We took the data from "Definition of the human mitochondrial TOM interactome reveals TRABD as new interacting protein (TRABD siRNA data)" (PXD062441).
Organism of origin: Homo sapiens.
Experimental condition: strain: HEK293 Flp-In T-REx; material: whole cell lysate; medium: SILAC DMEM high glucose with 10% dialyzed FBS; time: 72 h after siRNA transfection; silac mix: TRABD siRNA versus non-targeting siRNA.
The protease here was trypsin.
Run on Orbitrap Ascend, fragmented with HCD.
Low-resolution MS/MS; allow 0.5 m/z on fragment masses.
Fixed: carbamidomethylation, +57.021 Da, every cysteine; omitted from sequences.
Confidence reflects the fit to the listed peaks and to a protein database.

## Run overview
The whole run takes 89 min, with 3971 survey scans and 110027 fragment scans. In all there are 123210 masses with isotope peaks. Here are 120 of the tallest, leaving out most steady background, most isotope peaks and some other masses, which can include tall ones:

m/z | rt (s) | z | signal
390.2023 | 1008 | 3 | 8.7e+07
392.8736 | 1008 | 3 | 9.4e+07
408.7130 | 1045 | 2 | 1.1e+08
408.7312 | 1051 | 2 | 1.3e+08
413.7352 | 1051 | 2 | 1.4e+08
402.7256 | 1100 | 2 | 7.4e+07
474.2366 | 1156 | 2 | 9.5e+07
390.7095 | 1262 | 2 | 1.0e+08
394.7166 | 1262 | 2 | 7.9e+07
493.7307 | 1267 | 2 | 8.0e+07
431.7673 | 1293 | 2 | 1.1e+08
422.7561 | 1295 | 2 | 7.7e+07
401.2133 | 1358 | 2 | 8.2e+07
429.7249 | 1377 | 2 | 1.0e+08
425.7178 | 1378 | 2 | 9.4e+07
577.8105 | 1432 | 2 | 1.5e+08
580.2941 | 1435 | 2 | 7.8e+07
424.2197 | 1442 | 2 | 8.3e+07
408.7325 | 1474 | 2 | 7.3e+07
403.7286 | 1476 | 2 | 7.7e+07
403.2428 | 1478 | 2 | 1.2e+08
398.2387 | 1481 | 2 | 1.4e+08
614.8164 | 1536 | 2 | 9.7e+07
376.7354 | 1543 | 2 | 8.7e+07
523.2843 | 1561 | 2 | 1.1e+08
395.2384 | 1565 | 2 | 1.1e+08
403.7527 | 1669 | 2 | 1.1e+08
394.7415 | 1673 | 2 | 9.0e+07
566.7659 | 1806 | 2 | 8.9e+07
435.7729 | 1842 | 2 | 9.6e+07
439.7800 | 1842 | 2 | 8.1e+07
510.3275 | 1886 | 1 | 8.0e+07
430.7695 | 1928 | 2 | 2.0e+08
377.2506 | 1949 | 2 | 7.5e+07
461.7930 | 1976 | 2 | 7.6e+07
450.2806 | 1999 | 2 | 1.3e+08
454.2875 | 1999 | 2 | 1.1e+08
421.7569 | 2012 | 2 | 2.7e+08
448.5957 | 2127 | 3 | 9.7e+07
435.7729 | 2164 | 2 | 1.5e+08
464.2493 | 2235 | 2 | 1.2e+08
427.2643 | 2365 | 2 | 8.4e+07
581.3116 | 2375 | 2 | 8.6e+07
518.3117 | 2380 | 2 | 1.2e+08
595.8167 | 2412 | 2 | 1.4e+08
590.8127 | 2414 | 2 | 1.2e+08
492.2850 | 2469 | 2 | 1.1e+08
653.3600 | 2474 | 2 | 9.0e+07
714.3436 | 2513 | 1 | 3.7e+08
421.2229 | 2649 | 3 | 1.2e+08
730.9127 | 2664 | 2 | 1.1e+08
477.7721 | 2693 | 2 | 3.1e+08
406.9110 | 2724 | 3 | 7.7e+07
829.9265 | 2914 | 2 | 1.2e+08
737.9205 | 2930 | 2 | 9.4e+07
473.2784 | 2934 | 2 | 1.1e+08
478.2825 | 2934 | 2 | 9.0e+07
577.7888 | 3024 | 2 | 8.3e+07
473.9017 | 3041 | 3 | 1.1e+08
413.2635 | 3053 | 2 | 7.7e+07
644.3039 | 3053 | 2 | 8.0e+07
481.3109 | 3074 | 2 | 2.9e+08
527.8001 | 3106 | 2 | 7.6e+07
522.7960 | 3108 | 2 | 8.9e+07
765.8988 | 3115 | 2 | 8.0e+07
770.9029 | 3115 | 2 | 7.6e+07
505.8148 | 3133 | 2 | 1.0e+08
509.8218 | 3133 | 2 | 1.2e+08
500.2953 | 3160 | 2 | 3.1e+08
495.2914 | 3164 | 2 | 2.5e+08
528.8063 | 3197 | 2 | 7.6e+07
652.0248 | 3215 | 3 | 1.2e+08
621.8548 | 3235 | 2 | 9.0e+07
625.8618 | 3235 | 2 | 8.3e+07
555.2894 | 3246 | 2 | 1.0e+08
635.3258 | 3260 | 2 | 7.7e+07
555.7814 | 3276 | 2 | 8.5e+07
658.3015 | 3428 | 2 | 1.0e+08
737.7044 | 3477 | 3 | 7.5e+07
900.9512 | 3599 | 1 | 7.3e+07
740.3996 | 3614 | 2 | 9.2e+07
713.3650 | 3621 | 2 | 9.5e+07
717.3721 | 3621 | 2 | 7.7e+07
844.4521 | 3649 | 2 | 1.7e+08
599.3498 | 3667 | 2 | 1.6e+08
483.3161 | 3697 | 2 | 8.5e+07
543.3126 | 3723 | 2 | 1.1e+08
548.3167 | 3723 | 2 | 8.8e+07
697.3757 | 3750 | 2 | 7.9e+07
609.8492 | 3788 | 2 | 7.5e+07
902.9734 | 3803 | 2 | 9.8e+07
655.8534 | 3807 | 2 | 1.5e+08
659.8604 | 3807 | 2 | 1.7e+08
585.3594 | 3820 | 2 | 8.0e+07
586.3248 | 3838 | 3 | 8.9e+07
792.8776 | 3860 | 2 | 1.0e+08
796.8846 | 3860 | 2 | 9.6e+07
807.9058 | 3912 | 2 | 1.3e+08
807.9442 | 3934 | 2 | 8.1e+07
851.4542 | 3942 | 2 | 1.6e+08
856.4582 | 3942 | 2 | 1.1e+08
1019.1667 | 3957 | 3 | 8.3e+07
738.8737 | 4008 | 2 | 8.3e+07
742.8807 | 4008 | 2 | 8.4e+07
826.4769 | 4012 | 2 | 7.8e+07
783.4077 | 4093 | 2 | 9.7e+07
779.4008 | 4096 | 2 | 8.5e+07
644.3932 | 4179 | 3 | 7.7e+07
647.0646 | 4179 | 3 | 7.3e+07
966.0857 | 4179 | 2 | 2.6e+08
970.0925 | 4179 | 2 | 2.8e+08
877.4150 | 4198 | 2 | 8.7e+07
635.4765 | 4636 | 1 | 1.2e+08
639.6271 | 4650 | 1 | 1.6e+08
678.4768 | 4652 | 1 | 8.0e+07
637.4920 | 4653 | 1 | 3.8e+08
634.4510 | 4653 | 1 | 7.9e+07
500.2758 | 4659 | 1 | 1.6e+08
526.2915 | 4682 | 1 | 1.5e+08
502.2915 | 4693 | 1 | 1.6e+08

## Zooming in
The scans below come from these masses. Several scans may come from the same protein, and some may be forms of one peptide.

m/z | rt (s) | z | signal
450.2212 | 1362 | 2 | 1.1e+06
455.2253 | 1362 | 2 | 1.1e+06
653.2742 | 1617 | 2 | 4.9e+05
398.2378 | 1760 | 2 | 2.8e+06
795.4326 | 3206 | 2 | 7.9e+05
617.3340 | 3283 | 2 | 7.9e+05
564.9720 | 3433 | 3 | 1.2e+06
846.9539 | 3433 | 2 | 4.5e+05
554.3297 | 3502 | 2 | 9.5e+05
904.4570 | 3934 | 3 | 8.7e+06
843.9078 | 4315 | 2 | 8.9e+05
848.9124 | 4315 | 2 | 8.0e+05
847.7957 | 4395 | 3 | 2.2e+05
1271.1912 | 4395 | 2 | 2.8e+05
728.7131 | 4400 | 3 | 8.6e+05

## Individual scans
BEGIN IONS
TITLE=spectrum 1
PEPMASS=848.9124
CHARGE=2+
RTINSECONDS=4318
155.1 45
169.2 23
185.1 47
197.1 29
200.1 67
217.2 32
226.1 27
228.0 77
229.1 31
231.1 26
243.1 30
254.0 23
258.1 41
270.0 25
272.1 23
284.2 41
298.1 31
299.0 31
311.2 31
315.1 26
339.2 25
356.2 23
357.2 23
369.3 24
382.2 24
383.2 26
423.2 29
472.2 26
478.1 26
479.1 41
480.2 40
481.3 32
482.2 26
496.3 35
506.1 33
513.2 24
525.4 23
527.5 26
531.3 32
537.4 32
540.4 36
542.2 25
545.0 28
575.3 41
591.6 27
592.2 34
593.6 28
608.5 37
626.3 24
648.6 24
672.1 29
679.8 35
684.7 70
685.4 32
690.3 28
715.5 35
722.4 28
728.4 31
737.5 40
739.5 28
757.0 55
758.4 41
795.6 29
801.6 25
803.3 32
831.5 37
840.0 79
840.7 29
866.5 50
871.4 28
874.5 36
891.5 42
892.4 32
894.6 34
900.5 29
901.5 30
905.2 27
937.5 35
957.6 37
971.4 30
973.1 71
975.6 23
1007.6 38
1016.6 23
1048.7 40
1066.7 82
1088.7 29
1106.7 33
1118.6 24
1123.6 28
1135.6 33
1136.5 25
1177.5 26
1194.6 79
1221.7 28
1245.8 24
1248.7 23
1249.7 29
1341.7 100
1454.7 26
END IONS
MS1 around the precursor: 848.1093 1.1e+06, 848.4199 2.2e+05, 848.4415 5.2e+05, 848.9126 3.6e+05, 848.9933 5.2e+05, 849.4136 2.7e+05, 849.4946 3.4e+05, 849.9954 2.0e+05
Suggested sequence: QNLFQEAEEFLYR[+10.0083], confident
Marked peaks:
1341.7,y_10
1066.7,y_8
840.0,precursor-H2O^2
1194.6,y_9
866.5,y_6
185.1,y_1
737.5,y_5
608.5,y_4
831.5,b_7
937.5,y_7
243.1,b_2
226.1,b_2-NH3
1454.7,y_11
339.2,b_3-NH3
356.2,b_3

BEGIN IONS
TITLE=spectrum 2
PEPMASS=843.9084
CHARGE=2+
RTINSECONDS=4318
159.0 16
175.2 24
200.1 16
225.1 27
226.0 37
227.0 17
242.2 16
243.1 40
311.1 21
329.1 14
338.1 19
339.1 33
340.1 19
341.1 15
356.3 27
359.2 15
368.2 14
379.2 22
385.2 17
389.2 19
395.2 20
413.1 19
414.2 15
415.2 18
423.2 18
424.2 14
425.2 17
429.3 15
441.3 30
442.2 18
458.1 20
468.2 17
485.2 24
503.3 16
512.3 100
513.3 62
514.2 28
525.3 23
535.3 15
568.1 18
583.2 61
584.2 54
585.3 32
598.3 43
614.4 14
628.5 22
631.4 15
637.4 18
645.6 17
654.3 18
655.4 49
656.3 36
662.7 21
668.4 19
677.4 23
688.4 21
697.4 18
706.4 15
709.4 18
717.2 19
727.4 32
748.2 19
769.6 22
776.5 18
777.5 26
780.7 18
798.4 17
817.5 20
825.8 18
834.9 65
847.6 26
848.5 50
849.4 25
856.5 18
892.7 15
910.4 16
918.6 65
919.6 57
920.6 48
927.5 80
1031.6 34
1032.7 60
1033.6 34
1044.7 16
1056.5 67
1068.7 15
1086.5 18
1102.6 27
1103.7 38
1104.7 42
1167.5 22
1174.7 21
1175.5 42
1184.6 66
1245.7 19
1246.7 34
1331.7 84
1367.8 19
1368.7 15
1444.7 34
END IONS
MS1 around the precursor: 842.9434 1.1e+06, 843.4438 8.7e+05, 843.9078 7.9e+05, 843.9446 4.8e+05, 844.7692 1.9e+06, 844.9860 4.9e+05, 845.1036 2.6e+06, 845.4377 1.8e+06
Relative to scan 1, this peptide measures about 10.01 Da lighter. The peaks in common include that scan's b_2 and b_3. Shifted by that mass: scan 1's y_1 to 175.2, y_4 to 598.3, y_5 to 727.4, y_6 to 856.5, y_7 to 927.5.
Suggested sequence: QNLFQEAEEFLYR, probable
Marked peaks:
1331.7,y_10
927.5,y_7
1056.5,y_8
1184.6,y_9
834.9,precursor-H2O^2
598.3,y_4
243.1,b_2
226.0,b_2-NH3
1444.7,y_11
339.1,b_3-NH3
727.4,y_5
225.1,b_2-H2O
356.3,b_3
485.2,b_4-H2O
175.2,y_1
709.4,y_5-H2O
856.5,y_6
503.3,b_4
631.4,b_5

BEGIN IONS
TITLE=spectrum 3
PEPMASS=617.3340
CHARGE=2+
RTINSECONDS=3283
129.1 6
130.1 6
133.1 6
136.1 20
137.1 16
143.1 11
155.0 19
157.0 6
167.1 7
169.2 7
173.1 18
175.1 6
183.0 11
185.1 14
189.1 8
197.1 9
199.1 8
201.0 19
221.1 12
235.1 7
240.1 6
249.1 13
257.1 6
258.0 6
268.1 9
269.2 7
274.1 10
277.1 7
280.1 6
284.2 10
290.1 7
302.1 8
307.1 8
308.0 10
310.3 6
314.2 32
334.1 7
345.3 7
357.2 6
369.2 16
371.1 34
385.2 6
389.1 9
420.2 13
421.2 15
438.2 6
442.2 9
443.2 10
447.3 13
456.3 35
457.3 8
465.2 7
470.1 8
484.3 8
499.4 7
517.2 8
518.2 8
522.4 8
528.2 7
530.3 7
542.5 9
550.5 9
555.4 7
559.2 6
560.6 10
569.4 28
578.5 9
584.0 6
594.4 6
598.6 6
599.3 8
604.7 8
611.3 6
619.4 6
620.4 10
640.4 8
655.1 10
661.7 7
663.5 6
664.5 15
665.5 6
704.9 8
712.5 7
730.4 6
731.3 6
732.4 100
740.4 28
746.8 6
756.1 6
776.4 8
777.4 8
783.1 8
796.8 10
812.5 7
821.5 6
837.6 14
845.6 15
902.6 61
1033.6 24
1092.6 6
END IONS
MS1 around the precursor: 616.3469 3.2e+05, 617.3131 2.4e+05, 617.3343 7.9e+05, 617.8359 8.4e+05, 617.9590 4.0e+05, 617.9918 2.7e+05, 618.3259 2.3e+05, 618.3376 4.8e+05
Suggested sequence: EAMGIYISTLK[+8.0142], confident
Marked peaks:
732.4,y_6
902.6,y_8
456.3,y_4
371.1,b_4-H2O
314.2,b_3-H2O
569.4,y_5
1033.6,y_9
136.1,imm Y
155.0,y_1
201.0,b_2
173.1,a_2
369.2,y_3
845.6,y_7
183.0,b_2-H2O
389.1,b_4
268.1,y_2
484.3,b_5-H2O
457.3,y_4 M+1

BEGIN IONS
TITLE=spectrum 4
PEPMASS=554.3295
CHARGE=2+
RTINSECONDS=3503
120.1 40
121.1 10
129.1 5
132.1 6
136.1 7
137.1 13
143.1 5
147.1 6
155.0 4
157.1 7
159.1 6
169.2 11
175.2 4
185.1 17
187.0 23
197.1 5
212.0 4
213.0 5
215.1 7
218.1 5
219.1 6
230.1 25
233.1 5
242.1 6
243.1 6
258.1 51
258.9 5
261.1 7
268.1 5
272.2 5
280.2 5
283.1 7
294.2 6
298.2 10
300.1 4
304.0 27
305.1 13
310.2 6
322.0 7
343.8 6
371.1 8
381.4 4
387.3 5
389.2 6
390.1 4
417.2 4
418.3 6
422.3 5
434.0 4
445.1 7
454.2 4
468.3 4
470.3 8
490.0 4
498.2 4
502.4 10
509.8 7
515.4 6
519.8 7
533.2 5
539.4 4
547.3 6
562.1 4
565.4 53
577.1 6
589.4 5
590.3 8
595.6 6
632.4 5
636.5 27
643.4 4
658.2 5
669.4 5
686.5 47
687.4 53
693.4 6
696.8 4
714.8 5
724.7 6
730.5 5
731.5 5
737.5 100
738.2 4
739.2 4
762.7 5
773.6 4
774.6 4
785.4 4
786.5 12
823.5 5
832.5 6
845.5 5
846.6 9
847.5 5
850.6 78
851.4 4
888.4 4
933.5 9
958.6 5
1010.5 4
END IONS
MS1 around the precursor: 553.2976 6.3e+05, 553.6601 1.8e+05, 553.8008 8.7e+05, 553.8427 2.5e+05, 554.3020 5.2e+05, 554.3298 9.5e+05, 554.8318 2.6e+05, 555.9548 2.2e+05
Suggested sequence: AWITAPVALR[+10.0083], confident
Marked peaks:
737.5,y_7
850.6,y_8
565.4,y_5
258.1,b_2
636.5,y_6
230.1,a_2
185.1,y_1
298.2,y_2
371.1,b_3
159.1,imm W
280.2,y_2-H2O
468.3,y_4
851.4,y_8 M+1
454.2,b_4-H2O

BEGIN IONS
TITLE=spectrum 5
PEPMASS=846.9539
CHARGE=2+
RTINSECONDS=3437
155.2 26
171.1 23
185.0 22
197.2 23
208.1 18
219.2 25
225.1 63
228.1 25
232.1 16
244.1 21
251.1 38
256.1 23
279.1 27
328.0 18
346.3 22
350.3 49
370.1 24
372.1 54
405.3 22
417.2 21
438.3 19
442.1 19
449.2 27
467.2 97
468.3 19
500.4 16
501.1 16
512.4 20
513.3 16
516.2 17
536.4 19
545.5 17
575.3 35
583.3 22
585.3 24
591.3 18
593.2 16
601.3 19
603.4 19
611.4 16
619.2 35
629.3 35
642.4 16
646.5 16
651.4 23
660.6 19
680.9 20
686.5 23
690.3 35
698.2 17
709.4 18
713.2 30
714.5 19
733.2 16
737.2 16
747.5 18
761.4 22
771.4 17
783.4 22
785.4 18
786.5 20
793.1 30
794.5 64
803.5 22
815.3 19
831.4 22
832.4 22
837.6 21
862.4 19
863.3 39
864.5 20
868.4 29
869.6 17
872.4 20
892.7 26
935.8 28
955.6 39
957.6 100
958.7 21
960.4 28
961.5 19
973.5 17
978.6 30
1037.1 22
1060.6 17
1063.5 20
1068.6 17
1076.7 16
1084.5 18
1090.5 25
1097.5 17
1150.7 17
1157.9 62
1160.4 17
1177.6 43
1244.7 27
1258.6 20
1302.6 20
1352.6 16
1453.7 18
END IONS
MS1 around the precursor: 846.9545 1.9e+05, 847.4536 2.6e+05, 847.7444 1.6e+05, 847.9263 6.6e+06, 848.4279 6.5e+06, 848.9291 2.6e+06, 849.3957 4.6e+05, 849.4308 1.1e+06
Suggested sequence: DYAVSTVPVADGLHLK[+8.0142], confident
Marked peaks:
957.6,y_9
1157.9,y_11
350.3,b_3
251.1,a_2
619.2,b_6-H2O
690.3,y_6
575.3,y_5
279.1,b_2
1244.7,y_12
449.2,b_4
155.2,y_1
761.4,y_7
405.3,y_3
958.7,y_9 M+1
536.4,b_5
500.4,y_4-H2O

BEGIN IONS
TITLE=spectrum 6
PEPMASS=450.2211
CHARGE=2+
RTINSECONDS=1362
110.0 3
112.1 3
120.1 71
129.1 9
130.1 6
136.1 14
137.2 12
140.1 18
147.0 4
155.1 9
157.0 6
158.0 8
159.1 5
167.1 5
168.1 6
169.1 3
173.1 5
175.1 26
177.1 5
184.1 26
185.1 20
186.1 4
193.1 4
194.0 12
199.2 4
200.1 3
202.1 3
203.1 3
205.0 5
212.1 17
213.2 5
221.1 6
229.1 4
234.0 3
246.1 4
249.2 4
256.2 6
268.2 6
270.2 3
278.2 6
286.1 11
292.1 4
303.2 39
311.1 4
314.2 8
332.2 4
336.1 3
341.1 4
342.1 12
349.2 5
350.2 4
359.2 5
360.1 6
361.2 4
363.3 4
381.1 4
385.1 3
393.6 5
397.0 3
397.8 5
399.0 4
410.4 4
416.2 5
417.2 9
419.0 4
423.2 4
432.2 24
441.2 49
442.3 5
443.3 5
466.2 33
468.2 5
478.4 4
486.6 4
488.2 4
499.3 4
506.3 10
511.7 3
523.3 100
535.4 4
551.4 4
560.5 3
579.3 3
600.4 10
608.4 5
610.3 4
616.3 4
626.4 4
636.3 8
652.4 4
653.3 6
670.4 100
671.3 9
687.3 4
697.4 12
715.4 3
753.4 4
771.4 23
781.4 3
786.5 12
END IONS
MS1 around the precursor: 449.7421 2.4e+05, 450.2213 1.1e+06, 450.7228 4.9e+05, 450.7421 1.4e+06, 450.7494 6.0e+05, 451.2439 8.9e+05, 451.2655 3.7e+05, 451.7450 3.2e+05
Suggested sequence: QTFGYGAR, confident
Marked peaks:
523.3,y_5
670.4,y_6
120.1,imm F
441.2,precursor-H2O^2
303.2,y_3
466.2,y_4
175.1,y_1
771.4,y_7
212.1,b_2-H2O
136.1,imm Y
286.1,y_3-NH3
506.3,y_5-NH3
417.2,b_4-NH3
671.3,y_6 M+1
636.3,b_6-H2O
653.3,y_6-NH3
360.1,b_3-NH3
349.2,a_3
359.2,b_3-H2O
416.2,b_4-H2O
246.1,y_2
753.4,y_7-H2O
579.3,b_5-H2O
202.1,a_2

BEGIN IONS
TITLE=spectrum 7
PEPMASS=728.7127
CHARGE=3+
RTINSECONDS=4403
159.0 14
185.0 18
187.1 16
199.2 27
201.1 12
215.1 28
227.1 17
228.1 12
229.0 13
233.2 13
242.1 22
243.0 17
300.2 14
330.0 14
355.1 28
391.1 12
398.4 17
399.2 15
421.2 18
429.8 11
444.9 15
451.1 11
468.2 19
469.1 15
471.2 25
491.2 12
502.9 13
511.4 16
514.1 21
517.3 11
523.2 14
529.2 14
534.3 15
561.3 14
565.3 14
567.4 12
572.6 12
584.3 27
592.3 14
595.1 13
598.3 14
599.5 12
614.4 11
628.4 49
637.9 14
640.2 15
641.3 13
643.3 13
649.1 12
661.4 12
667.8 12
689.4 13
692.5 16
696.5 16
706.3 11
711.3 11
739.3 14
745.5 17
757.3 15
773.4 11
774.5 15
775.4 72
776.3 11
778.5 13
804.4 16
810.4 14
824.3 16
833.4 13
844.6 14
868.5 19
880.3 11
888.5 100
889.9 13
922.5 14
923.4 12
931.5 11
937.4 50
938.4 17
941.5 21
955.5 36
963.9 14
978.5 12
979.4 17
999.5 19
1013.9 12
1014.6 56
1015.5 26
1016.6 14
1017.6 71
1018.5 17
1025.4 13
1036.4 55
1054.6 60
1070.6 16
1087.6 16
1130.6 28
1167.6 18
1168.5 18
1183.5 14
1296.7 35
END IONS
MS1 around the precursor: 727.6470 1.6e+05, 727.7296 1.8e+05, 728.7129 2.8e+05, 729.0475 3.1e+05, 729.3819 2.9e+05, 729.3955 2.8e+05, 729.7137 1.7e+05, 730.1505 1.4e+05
Suggested sequence: ILACHGTDSVLELFCILSK[+8.0142], confident
Marked peaks:
888.5,y_7
775.4,y_6
1017.6,y_8
1054.6,b_10
1036.4,y_18^2
937.4,b_9-H2O
628.4,y_5
955.5,b_9
1296.7,b_12
1130.6,y_9
355.1,y_3
584.3,b_11^2
199.2,a_2
242.1,y_2
468.2,y_4
868.5,b_8
1167.6,b_11
979.4,y_17^2
938.4,b_9-H2O M+1
1018.5,y_8 M+1
444.9,y_7^2
649.1,b_12^2
776.3,y_6 M+1

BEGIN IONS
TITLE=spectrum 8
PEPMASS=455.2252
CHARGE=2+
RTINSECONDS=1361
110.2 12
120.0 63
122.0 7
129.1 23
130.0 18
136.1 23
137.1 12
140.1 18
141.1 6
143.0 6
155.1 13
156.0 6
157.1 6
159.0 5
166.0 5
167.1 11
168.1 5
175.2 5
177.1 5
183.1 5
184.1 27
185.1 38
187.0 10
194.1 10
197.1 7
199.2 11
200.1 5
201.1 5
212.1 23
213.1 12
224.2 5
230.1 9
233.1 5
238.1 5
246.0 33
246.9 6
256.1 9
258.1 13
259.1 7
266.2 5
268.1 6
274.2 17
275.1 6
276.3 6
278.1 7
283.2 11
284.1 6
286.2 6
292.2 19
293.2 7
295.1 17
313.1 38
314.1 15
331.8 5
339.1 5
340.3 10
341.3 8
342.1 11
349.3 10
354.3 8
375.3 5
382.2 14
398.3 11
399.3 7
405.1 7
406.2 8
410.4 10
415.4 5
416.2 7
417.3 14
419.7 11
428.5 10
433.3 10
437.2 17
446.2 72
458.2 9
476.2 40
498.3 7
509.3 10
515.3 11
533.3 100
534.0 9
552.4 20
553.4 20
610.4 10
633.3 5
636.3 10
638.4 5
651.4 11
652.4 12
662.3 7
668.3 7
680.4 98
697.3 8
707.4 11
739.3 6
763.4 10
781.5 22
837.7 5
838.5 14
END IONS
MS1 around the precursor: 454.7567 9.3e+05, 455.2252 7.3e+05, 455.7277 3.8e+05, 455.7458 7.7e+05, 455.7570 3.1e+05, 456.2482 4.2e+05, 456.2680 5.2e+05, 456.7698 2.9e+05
Relative to scan 6, this peptide measures about 10.01 Da heavier. Shifted by that mass: that scan's y_1 to 185.1, y_2 to 256.1, y_3 to 313.1, y_4 to 476.2, y_5 to 533.3.
Suggested sequence: QTFGYGAR[+10.0083], confident
Marked peaks:
533.3,y_5
680.4,y_6
446.2,precursor-H2O^2
120.0,imm F
476.2,y_4
313.1,y_3
185.1,y_1
136.1,imm Y
212.1,b_2-H2O
781.5,y_7
636.3,b_6-H2O
256.1,y_2
230.1,b_2
406.2,a_4
662.3,y_6-H2O
416.2,b_4-H2O

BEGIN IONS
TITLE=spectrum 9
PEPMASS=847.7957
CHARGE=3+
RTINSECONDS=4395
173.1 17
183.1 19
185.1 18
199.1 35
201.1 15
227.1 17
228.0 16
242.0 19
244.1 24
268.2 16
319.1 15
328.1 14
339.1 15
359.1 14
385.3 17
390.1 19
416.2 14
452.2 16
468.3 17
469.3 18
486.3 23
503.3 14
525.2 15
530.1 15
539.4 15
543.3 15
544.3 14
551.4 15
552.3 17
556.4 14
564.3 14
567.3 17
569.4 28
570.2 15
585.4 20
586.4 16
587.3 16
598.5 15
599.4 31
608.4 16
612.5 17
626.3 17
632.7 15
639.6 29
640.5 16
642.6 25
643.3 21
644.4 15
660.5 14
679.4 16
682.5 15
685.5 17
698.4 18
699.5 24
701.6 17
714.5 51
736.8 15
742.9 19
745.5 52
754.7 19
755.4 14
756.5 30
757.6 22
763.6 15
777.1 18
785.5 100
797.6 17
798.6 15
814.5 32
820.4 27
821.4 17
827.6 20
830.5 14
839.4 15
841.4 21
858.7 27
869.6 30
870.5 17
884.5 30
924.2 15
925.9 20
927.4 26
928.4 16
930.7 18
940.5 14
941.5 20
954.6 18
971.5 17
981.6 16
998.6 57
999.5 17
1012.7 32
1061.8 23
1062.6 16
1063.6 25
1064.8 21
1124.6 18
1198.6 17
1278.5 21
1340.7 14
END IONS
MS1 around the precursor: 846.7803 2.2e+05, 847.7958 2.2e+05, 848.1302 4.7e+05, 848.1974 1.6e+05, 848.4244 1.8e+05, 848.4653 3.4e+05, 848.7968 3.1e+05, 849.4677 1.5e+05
Suggested sequence: IIYLNQLLQEDSLNVADLTSLR[+10.0083], confident
Marked peaks:
785.5,y_7
998.6,y_9
745.5,b_6
714.5,y_6
199.1,a_2
599.4,y_5
884.5,y_8
486.3,y_4
185.1,y_1
469.3,y_4-NH3
227.1,b_2
385.3,y_3
1198.6,y_11
468.3,y_4-H2O
999.5,y_9 M+1
981.6,y_9-NH3
503.3,b_4
830.5,a_7

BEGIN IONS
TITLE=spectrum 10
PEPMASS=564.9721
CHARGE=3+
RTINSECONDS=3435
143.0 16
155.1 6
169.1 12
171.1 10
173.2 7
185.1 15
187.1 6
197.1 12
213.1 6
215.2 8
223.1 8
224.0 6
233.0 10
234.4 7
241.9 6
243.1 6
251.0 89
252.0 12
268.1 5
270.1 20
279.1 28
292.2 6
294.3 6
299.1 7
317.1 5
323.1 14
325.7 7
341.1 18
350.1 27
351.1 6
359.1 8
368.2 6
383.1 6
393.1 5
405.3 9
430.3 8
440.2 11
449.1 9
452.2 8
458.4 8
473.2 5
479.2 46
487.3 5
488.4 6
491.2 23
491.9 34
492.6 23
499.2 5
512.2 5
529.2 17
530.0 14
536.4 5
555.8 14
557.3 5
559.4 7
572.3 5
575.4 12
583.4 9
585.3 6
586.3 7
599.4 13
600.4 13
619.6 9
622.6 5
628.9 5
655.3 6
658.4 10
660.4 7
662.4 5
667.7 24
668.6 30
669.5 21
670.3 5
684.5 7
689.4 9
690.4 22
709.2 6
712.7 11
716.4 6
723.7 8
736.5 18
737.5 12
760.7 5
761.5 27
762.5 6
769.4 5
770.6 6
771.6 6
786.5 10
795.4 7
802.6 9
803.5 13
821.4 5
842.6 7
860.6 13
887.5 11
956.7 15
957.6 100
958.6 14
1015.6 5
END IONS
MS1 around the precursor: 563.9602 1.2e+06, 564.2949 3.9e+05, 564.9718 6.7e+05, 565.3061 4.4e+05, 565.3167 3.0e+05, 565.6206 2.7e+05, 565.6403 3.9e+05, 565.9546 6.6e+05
The same neutral mass as scan 5, in a different charge state and at about the same time. Shared peaks include that scan's b_3, b_4, y_1, y_3, y_5, y_6, y_7 and y_9.
Suggested sequence: DYAVSTVPVADGLHLK[+8.0142], confident
Marked peaks:
957.6,y_9
251.0,a_2
479.2,y_9^2
279.1,b_2
350.1,b_3
761.5,y_7
690.4,y_6
736.5,b_7
529.2,y_10^2
958.6,y_9 M+1
860.6,y_8
575.4,y_5
405.3,y_3
449.1,b_4
762.5,y_7 M+1
351.1,b_3 M+1
155.1,y_1
268.1,y_2

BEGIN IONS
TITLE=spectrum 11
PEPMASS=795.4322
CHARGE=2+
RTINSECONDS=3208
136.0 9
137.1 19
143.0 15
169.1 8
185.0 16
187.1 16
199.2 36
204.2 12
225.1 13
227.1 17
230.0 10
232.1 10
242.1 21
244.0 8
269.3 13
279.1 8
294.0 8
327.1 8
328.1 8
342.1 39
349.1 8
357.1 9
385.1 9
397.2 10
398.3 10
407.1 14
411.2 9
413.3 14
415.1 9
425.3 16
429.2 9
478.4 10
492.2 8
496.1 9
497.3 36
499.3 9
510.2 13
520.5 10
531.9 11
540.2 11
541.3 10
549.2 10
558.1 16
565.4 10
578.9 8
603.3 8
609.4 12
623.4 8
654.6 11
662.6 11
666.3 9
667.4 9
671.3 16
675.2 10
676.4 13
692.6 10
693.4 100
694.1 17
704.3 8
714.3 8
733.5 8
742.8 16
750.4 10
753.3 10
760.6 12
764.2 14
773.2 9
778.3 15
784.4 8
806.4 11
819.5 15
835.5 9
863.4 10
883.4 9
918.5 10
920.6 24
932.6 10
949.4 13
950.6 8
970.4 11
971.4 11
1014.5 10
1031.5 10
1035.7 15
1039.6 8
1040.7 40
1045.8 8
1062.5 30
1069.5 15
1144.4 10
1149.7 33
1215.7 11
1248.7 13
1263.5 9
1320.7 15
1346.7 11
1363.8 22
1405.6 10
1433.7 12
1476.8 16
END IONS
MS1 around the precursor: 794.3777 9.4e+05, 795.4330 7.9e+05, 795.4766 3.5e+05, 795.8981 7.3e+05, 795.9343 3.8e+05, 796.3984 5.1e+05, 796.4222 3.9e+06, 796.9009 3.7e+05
Suggested sequence: ILDVNDNIPVVENK[+8.0142], confident
Marked peaks:
693.4,y_6
342.1,b_3
199.2,a_2
497.3,y_4
1149.7,y_10
920.6,y_8
1363.8,y_12
137.1,y_1-H2O
227.1,b_2
1476.8,y_13
1035.7,y_9
413.3,a_4
269.3,y_2
1248.7,y_11
676.4,y_6-NH3
806.4,y_7
1346.7,y_12-NH3
398.3,y_3
784.4,b_7

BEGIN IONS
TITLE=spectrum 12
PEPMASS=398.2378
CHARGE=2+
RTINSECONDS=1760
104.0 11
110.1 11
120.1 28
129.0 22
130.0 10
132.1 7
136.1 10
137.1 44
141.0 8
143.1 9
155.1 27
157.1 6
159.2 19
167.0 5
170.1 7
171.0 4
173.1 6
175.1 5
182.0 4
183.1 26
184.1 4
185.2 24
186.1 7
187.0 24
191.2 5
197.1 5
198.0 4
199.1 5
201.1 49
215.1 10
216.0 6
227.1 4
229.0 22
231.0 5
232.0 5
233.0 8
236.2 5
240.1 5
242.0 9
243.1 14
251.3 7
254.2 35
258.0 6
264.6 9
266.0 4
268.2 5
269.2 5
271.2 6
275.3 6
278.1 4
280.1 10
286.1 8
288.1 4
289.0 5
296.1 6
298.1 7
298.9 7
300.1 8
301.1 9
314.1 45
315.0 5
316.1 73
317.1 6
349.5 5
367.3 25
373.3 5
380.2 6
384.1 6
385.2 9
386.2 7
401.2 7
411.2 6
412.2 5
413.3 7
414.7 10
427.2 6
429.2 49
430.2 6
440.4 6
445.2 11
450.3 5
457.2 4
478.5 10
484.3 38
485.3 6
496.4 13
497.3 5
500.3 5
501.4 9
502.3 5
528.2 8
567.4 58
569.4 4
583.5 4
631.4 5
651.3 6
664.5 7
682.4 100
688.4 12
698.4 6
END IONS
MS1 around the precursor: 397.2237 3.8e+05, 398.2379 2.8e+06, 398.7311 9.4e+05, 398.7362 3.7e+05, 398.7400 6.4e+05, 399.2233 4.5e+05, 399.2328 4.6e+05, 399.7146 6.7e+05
Suggested sequence: LDAELVK[+8.0142], confident
Marked peaks:
682.4,y_6
567.4,y_5
201.1,a_2
429.2,b_4
137.1,y_1-H2O
254.2,y_2
155.1,y_1
367.3,y_3
229.0,b_2
496.4,y_4
300.1,b_3
430.2,b_4 M+1
411.2,b_4-H2O
236.2,y_2-H2O
497.3,y_4 M+1

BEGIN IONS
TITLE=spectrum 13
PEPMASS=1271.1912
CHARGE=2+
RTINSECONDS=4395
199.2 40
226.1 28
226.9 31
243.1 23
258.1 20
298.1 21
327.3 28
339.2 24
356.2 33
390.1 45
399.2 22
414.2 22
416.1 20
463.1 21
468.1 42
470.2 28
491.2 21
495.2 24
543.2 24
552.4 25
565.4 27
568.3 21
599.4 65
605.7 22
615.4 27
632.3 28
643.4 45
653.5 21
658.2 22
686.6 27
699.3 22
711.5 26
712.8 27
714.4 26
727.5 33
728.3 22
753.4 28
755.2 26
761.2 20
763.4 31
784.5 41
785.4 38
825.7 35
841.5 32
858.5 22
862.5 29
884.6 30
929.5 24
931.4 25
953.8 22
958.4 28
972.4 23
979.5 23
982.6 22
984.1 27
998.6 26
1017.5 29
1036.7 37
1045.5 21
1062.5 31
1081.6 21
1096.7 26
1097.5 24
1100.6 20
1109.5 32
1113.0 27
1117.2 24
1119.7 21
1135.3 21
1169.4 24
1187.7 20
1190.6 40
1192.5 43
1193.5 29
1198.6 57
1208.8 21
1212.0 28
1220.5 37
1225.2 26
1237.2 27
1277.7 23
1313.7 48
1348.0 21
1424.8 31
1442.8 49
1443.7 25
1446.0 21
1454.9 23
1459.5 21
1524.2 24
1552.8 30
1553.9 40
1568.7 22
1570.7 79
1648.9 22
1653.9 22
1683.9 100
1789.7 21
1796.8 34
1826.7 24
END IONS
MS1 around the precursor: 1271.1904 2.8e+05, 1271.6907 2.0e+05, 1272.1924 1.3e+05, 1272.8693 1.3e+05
Same neutral mass as scan 9, in a different charge state and at about the same time. Shared peaks include that scan's y_5, y_6, y_7, y_8, y_9 and y_11.
Suggested sequence: IIYLNQLLQEDSLNVADLTSLR[+10.0083], confident
Marked peaks:
1683.9,y_15
1570.7,y_14
599.4,y_5
1198.6,y_11
1442.8,y_13
1313.7,y_12
390.1,b_3
199.2,a_2
785.4,y_7
1796.8,y_16
841.5,b_7-NH3
884.6,y_8
714.4,y_6
998.6,y_9
1443.7,y_13 M+1
858.5,b_7
298.1,y_2
1081.6,b_9-H2O

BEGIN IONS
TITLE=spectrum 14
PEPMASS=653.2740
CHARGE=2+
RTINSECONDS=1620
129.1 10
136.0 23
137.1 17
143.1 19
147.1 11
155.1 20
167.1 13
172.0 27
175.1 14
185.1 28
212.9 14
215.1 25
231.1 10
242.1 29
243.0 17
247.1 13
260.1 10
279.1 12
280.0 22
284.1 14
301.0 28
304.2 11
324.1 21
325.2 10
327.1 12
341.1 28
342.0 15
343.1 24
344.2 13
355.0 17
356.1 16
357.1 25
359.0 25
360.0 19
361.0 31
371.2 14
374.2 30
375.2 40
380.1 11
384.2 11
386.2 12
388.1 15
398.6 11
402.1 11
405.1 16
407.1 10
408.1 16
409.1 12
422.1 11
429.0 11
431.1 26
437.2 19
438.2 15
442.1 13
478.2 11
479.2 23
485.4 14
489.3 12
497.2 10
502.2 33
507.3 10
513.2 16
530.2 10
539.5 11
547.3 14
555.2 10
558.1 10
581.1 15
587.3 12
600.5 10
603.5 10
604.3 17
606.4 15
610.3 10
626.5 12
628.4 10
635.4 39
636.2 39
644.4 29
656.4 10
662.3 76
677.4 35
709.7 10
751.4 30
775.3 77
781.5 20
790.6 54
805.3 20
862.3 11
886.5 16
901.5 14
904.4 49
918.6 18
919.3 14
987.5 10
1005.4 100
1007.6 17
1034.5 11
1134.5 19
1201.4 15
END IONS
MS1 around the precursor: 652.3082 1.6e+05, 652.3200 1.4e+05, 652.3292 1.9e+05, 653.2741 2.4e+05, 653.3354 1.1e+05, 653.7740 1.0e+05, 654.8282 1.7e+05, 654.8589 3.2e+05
Suggested sequence: NGETELCMEGR[+10.0083], confident
Marked peaks:
1005.4,y_8
775.3,y_6
662.3,y_5
904.4,y_7
502.2,y_4
374.2,a_4
242.1,y_2
301.0,b_3
185.1,y_1
172.0,b_2
155.1,b_2-NH3
1134.5,y_9
513.2,b_5-H2O
388.1,y_6^2
284.1,b_3-NH3
371.2,y_3
167.1,y_1-H2O
402.1,b_4
384.2,b_4-H2O

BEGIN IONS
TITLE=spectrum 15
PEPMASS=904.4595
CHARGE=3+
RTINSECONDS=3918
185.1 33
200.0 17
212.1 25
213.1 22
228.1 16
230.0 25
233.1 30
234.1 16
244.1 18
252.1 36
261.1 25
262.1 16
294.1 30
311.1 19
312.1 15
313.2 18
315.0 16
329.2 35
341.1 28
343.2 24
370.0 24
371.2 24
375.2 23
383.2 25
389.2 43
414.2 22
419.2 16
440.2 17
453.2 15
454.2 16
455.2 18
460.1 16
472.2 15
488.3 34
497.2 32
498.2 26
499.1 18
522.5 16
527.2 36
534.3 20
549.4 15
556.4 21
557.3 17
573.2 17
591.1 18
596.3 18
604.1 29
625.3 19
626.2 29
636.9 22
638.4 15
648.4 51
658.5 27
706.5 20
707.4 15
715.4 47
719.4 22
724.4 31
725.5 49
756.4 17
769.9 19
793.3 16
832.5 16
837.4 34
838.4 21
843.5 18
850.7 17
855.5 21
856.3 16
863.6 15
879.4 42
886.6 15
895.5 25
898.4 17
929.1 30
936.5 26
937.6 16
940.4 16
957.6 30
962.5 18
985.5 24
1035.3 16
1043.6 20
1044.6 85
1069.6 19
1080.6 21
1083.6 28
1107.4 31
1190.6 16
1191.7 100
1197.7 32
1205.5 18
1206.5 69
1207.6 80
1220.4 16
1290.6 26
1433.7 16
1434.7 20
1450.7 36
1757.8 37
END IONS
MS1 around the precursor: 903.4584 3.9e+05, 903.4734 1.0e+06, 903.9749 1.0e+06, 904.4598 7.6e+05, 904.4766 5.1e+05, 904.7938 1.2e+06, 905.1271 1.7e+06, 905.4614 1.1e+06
Suggested sequence: QTVADQVLVGSYCVFSNQGGLVHPK[+8.0142], confident
Marked peaks:
1191.7,y_11
1044.6,y_10
715.4,y_7
389.2,y_3
879.4,y_16^2
1757.8,y_16
252.1,y_2
1450.7,y_13
329.2,b_3
837.4,b_8-H2O
488.3,y_4
724.4,b_7-H2O
929.1,y_17^2
957.6,y_9
626.2,b_6-NH3
658.5,y_6
936.5,b_9-H2O
1290.6,y_12
212.1,b_2-H2O
230.0,b_2
383.2,b_4-NH3
985.5,y_18^2
371.2,y_3-H2O
636.9,y_12-H2O^2
855.5,b_8
1080.6,b_11-H2O
311.1,b_3-H2O
625.3,b_6-H2O
843.5,y_8
596.3,y_11^2
898.4,precursor-H2O^3
937.6,b_9-H2O M+1
1035.3,y_19^2
1433.7,y_13-NH3

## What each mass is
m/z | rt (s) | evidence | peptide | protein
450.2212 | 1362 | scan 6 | QTFGYGAR | AHSA1
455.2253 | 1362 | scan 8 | QTFGYGAR[+10.0083] | AHSA1
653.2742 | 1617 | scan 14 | NGETELCMEGR[+10.0083] | AHSA1
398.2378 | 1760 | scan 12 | LDAELVK[+8.0142] | CHMP5
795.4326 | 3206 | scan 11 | ILDVNDNIPVVENK[+8.0142] | DSG2
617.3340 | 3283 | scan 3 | EAMGIYISTLK[+8.0142] | AHSA1
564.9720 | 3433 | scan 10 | DYAVSTVPVADGLHLK[+8.0142] | DDAH1
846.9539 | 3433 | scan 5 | DYAVSTVPVADGLHLK[+8.0142] | DDAH1
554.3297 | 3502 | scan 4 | AWITAPVALR[+10.0083] | DSG2
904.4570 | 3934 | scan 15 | QTVADQVLVGSYCVFSNQGGLVHPK[+8.0142] | EIF6
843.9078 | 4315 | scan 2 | QNLFQEAEEFLYR | PSME2
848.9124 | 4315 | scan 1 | QNLFQEAEEFLYR[+10.0083] | PSME2
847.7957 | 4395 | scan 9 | IIYLNQLLQEDSLNVADLTSLR[+10.0083] | PSME2
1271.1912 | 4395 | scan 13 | IIYLNQLLQEDSLNVADLTSLR[+10.0083] | PSME2
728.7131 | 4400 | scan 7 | ILACHGTDSVLELFCILSK[+8.0142] | WDR3

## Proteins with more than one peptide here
- Scans 1, 2, 9 and 13: 2 peptides of Proteasome activator complex subunit 2 (PSME2, Q9UL46). These scans cover residues 22-34 and 40-61 of its 239 residues.
- Scans 3, 6, 8 and 14: 3 peptides of Activator of 90 kDa heat shock protein ATPase homolog 1 (AHSA1, O95433). These scans cover residues 146-156, 295-305 and 329-336 of its 338 residues.
- Scans 4 and 11: 2 peptides of Desmoglein-2 (DSG2, Q14126). These scans cover residues 50-59 and 262-275 of its 1118 residues.